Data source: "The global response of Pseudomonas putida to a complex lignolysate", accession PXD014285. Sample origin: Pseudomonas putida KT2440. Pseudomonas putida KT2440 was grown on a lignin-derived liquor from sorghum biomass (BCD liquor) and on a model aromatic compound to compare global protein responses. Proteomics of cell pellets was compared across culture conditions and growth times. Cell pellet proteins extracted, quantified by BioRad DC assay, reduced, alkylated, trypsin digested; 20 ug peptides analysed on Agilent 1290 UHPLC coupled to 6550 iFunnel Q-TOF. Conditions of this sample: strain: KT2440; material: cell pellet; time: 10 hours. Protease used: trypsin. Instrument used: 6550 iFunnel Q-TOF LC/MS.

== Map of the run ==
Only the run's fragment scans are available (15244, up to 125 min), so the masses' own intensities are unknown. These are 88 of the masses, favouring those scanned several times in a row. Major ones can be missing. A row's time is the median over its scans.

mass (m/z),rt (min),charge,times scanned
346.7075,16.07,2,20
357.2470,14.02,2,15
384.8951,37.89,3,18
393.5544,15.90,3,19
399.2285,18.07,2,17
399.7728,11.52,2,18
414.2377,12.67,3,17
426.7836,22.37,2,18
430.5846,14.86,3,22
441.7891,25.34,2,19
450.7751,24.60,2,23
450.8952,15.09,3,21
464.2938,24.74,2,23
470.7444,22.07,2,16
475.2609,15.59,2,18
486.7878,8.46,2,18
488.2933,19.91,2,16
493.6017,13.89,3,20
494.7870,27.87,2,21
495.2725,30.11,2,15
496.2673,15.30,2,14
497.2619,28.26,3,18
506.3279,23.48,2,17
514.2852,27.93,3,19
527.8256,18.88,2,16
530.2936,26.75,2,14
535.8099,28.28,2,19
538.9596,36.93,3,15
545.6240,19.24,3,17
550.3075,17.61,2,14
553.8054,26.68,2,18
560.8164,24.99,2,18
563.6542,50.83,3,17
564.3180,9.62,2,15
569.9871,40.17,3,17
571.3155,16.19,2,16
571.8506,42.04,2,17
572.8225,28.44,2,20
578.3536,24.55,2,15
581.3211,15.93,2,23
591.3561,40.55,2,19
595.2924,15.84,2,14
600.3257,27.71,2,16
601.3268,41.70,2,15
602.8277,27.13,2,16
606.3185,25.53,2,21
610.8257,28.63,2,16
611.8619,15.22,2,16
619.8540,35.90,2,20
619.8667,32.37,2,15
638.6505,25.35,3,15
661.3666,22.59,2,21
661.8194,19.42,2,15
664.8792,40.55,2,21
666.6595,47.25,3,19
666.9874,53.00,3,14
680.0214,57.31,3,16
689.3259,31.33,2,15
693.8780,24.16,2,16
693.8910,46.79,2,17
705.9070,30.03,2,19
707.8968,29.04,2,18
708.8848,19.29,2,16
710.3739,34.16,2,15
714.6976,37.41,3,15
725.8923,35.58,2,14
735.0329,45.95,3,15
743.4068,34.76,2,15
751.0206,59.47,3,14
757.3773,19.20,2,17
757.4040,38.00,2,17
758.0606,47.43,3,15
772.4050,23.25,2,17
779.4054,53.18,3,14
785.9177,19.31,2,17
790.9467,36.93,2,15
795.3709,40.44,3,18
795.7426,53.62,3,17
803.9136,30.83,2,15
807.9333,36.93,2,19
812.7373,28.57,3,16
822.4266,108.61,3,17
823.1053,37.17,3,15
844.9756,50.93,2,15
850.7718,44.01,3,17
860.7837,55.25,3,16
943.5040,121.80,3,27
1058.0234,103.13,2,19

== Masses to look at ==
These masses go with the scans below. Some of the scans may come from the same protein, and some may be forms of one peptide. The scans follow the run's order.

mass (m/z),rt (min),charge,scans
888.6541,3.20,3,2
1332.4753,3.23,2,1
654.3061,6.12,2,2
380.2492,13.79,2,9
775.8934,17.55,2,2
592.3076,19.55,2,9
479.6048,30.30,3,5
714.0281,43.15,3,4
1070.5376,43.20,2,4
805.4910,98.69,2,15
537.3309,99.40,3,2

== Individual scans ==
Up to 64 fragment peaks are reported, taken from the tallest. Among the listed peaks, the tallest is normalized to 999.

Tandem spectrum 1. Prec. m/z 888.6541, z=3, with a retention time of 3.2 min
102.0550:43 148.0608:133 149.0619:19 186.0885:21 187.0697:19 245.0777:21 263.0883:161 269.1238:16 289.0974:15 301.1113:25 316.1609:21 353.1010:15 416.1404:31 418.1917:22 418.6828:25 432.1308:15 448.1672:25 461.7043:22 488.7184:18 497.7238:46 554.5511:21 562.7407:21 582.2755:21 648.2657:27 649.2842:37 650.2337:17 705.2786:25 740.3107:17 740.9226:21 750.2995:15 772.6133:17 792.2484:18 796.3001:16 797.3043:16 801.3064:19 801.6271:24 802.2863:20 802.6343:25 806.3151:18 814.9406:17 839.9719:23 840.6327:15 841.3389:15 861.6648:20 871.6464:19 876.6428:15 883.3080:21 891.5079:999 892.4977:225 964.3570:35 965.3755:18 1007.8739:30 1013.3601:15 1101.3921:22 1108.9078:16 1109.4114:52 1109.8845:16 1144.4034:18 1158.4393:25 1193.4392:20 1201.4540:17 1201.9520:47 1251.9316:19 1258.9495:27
Best hit: ERPEHAESADGDDSNDSDSSDNADE (medium); ERPEHADSAEGDDSNDSDSSDNADE (very low)
Annotated peaks, taking the likeliest candidate:
102.0550 a1
148.0608 y1
245.0777 y2-18
263.0883 y2
269.1238 b2-17
416.1404 int DNAD
448.1672 y4
650.2337 y6
705.2786 b13^2
797.3043 b15-17^2
964.3570 b18^2
1007.8739 b19^2
1108.9078 b21^2
1201.4540 b23^2
1201.9520 b23^2 isotope
1258.9495 b24^2

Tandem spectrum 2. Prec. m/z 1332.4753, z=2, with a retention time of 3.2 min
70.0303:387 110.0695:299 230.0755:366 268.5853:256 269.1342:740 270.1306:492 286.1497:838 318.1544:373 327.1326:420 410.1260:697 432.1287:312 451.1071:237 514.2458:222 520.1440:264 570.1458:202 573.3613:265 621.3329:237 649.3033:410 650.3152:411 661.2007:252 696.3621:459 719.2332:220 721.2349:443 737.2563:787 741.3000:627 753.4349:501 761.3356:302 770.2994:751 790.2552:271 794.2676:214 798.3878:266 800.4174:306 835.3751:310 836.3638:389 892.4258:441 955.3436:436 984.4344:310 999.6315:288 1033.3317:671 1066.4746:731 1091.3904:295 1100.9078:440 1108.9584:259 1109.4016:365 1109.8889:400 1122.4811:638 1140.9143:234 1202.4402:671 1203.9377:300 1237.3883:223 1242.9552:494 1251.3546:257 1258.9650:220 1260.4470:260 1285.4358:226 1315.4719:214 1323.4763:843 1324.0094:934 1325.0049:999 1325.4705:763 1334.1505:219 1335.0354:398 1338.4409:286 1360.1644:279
Best hit: ERPEHAESADGDDSNDSDSSDNADE (low); ERPEHADSAEGDDSNDSDSSDNADE (very low)
Annotated peaks, taking the likeliest candidate:
110.0695 imm H
286.1497 b2
649.3033 b5
737.2563 y7
955.3436 b18-18^2
1122.4811 b10
1258.9650 b24^2
1323.4763 prec-18^2

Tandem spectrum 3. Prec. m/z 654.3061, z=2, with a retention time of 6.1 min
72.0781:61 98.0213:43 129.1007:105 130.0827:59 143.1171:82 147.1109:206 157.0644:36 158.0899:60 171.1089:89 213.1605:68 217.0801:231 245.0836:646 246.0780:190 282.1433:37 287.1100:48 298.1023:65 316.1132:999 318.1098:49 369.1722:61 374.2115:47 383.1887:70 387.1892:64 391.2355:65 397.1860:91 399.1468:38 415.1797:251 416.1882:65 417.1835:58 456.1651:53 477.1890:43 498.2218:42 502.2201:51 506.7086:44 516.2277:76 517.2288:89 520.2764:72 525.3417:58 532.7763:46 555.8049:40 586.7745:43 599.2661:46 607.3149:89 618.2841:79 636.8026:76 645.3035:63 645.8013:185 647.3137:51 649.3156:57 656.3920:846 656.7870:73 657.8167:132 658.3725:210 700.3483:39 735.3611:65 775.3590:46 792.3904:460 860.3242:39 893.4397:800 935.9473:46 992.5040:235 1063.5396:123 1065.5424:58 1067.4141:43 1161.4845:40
Best hit: DEAVTGQSEMLK (high)
Annotated peaks:
72.0781 imm V
129.1007 y1-18
147.1109 y1
217.0801 a2
298.1023 b3-18
316.1132 b3
374.2115 y3-17
391.2355 y3
415.1797 b4
498.2218 b5-18
516.2277 b5
520.2764 y4
607.3149 y5
645.3035 prec-18^2
645.8013 prec-17^2
735.3611 y6
775.3590 y7-17
792.3904 y7
893.4397 y8
992.5040 y9
1063.5396 y10

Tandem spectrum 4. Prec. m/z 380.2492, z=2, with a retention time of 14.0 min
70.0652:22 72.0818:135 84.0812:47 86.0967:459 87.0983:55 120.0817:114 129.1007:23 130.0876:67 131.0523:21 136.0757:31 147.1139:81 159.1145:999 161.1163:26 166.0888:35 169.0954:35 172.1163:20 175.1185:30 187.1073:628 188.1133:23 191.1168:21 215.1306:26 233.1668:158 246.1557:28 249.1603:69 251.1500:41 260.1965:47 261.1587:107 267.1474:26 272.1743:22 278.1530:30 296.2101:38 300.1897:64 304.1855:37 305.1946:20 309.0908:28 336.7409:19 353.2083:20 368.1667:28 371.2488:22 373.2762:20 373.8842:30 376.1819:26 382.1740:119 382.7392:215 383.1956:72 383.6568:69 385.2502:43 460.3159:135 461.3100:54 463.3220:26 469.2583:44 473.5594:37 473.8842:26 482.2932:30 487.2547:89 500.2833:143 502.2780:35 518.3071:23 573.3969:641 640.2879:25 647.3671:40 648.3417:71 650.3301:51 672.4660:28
Best hit: SVISILK (fairly high)
Annotated peaks:
72.0818 imm V
84.0812 imm K-17
86.0967 imm L/I
129.1007 y1-18
130.0876 y1-17
147.1139 y1
159.1145 a2
169.0954 b2-18
187.1073 b2
260.1965 y2
300.1897 b3
336.7409 y6^2
371.2488 prec-18^2
373.2762 y3
460.3159 y4
482.2932 b5-18
573.3969 y5
672.4660 y6

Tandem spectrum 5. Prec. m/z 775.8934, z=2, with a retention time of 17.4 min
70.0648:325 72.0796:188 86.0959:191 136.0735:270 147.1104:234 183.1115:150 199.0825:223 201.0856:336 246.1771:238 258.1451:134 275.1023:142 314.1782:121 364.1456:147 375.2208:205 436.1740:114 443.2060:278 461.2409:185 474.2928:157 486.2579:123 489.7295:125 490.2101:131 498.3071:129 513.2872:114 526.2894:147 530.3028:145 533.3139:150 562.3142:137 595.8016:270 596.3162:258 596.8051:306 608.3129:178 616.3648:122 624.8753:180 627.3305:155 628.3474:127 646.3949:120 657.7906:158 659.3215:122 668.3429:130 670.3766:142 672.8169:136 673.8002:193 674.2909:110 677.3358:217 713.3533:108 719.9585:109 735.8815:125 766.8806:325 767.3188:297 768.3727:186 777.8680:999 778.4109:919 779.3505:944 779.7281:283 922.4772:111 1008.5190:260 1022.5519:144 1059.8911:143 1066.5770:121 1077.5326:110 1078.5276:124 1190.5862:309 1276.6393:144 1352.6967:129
Best hit: TPSGTVEYEIVEVK (fairly high)
Annotated peaks:
70.0648 imm P
72.0796 imm V
86.0959 imm L/I
136.0735 imm Y
147.1104 y1
246.1771 y2
258.1451 a3
375.2208 y3
474.2928 y4
596.3162 y10-17^2
668.3429 y12-17^2
766.8806 prec-18^2
1008.5190 y8
1352.6967 y12

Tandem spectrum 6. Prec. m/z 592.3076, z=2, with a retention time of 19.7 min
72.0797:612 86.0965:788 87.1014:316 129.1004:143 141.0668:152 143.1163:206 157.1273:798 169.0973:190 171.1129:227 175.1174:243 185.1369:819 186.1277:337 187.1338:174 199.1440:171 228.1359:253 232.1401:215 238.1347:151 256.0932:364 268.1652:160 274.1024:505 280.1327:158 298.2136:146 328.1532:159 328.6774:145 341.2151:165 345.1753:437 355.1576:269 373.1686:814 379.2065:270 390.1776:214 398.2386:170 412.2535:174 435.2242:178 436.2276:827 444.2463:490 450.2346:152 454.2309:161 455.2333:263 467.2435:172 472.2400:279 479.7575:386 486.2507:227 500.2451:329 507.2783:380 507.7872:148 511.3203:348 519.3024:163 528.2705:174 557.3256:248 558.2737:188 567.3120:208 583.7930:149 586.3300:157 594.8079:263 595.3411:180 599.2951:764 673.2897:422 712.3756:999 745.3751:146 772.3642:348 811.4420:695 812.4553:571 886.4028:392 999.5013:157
Best hit: GTDVVLYGFGR (high)
Annotated peaks:
72.0797 imm V
86.0965 imm L/I
141.0668 b2-18
175.1174 y1
199.1440 int VV
232.1401 y2
256.0932 b3-18
274.1024 b3
345.1753 a4
355.1576 b4-18
373.1686 b4
379.2065 y3
436.2276 y4
444.2463 a5
454.2309 b5-18
472.2400 b5
567.3120 b6-18
583.7930 prec-17^2
599.2951 y5
712.3756 y6
811.4420 y7

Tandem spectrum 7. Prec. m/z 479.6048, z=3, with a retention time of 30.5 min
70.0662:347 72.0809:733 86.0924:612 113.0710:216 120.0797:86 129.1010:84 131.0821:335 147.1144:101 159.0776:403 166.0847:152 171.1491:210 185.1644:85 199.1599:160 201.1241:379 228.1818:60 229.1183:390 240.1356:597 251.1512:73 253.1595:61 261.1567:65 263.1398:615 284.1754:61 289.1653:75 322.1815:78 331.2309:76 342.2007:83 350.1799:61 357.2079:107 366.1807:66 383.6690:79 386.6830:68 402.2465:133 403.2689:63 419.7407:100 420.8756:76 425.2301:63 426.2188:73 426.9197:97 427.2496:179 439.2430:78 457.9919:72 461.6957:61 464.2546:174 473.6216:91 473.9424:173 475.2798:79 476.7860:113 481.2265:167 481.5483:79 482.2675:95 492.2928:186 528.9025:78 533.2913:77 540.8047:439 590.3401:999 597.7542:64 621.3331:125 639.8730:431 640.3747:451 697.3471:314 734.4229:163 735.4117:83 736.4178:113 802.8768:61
Best hit: GTVVELDHLAAAIK (high)
Annotated peaks:
72.0809 imm V
129.1010 y1-18
131.0821 a2
147.1144 y1
159.0776 b2
240.1356 b3-18
331.2309 y3
342.2007 int VEL
357.2079 b4
419.7407 y8^2
426.2188 b8^2
426.9197 y12^3
540.8047 y10^2
590.3401 y11^2
639.8730 y12^2
640.3747 y12^2 isotope

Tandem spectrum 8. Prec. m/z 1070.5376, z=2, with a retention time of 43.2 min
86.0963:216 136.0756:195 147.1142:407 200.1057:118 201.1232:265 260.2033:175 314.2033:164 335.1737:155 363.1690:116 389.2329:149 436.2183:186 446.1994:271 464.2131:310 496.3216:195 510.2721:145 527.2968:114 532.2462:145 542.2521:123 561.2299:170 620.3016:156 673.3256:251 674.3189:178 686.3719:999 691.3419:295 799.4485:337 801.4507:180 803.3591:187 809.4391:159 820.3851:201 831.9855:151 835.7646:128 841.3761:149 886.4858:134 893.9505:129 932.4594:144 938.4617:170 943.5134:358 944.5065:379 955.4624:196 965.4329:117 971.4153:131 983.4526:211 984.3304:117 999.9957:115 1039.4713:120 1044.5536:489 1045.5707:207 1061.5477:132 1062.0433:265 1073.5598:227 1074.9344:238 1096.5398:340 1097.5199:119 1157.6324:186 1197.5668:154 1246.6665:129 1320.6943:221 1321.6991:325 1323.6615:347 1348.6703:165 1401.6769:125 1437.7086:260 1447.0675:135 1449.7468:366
Best hit: AAGYTNIEYLTGSLPEAELK (low); AAGYTNIEYLTGSIPEAELK (low)
Annotated peaks, taking the likeliest candidate:
86.0963 imm L/I
136.0756 imm Y
147.1142 y1
200.1057 b3
201.1232 int SL
335.1737 a4
363.1690 b4
389.2329 y3
436.2183 a5
446.1994 b5-18
464.2131 b5
561.2299 b6-17
673.3256 b7-18
674.3189 b7-17
686.3719 y6
691.3419 b7
799.4485 y7
803.3591 b8-17
820.3851 b8
886.4858 y8
943.5134 y9
965.4329 b9-18
983.4526 b9
1044.5536 y10
1061.5477 prec-18^2
1062.0433 prec-17^2
1096.5398 b10
1157.6324 y11
1197.5668 b11
1320.6943 y12
1321.6991 y12 isotope
1437.7086 b14-17
1449.7468 y13

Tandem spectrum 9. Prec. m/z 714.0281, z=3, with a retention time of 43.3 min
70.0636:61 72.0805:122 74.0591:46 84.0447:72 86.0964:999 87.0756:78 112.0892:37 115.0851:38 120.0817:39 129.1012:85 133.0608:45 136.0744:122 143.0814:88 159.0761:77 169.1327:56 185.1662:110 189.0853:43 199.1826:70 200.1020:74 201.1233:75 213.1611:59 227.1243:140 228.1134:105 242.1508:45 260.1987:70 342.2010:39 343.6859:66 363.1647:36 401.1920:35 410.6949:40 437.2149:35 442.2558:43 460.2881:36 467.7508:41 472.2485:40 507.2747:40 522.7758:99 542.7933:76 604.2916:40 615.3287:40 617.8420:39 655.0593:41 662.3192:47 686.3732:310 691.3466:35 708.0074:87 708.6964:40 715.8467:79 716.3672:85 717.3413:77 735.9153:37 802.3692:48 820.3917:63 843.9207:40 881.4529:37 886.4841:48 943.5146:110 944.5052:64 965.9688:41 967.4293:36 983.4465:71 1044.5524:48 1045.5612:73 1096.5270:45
Best hit: AAGYTNIEYLTGSLPEAELK (low); AAGYTNIEYLTGSIPEAELK (low)
Annotated peaks, taking the likeliest candidate:
70.0636 imm P
74.0591 y1^2
84.0447 imm E-18
86.0964 imm L/I
115.0851 a2
129.1012 y1-18
136.0744 imm Y
143.0814 b2
159.0761 int TG
200.1020 b3
201.1233 int SL
260.1987 y2
343.6859 y6^2
363.1647 b4
522.7758 y10^2
686.3732 y6
691.3466 b7
716.3672 y13-18^2
802.3692 b8-18
820.3917 b8
886.4841 y8
943.5146 y9
983.4465 b9
1044.5524 y10
1096.5270 b10

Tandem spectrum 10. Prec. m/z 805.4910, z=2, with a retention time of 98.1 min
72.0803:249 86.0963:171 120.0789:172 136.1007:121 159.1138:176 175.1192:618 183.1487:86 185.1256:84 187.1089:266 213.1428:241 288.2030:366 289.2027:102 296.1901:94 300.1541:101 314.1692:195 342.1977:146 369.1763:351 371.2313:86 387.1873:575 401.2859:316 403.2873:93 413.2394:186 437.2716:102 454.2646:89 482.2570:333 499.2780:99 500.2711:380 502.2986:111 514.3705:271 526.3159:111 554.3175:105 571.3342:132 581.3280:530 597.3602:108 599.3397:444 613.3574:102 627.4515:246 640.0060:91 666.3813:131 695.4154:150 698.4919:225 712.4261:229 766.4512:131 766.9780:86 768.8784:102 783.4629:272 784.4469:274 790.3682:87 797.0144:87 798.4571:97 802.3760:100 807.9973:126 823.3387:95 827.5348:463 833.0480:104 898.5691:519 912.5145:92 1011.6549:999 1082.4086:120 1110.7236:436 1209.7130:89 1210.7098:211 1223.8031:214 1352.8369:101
Best hit: SVAELVLAEAILLLR (high)
Annotated peaks:
72.0803 imm V
86.0963 imm L/I
159.1138 a2
175.1192 y1
187.1089 b2
288.2030 y2
300.1541 int VAE
314.1692 int AEL
369.1763 b4-18
387.1873 b4
401.2859 y3
413.2394 int VAEL
482.2570 b5-18
500.2711 b5
514.3705 y4
581.3280 b6-18
599.3397 b6
627.4515 y5
698.4919 y6
712.4261 b7
783.4629 b8
827.5348 y7
898.5691 y8
912.5145 b9
1011.6549 y9
1110.7236 y10
1209.7130 b12
1223.8031 y11
1352.8369 y12

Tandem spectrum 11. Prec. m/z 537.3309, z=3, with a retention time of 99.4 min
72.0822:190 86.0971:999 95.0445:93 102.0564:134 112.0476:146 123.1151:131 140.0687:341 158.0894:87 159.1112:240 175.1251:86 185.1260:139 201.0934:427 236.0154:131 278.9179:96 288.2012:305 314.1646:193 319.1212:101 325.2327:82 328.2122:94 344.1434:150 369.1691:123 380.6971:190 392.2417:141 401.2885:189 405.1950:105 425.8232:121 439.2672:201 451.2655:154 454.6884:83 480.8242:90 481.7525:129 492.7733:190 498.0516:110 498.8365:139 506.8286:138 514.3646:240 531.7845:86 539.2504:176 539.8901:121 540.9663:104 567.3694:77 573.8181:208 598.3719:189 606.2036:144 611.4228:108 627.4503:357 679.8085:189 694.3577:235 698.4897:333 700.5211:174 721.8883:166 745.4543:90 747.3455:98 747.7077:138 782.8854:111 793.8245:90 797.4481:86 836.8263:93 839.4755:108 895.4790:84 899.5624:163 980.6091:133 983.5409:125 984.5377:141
Same neutral mass as scan 10, in a different charge state. Shared peaks include scan 10's y2, y3, y4, y5 and y6.
Best hit: SVAELVLAEAILLLR (fairly high)
Annotated peaks:
72.0822 imm V
86.0971 imm L/I
158.0894 y1-17
159.1112 a2
288.2012 y2
401.2885 y3
514.3646 y4
627.4503 y5
698.4897 y6
983.5409 b10
984.5377 b10 isotope

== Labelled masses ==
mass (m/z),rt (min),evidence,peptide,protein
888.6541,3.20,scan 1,ERPEHAESADGDDSNDSDSSDNADE (uncertain),-
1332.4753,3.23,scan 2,ERPEHAESADGDDSNDSDSSDNADE (uncertain),-
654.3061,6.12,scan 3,DEAVTGQSEMLK,rpsF
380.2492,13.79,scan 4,SVISILK,gapB
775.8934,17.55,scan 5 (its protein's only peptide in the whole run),TPSGTVEYEIVEVK,greA (rests on one peptide)
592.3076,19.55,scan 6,GTDVVLYGFGR,gapB
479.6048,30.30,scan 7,GTVVELDHLAAAIK,serA
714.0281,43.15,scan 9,AAGYTNIEYLTGSLPEAELK (I or L uncertain),serA
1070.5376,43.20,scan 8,AAGYTNIEYLTGSLPEAELK (I or L uncertain),serA
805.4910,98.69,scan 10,SVAELVLAEAILLLR,serA
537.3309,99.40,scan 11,SVAELVLAEAILLLR,serA

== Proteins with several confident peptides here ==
- Scans 4 and 6: 2 peptides of Glyceraldehyde-3-phosphate dehydrogenase (gapB, Q88KZ0). These scans cover residues 53-59 and 136-146 of its 487 residues.
- Scans 7, 8, 9, 10 and 11: 3 peptides of D-3-phosphoglycerate dehydrogenase (serA, Q88CM5). These scans cover residues 29-48, 111-125 and 241-254 of its 409 residues.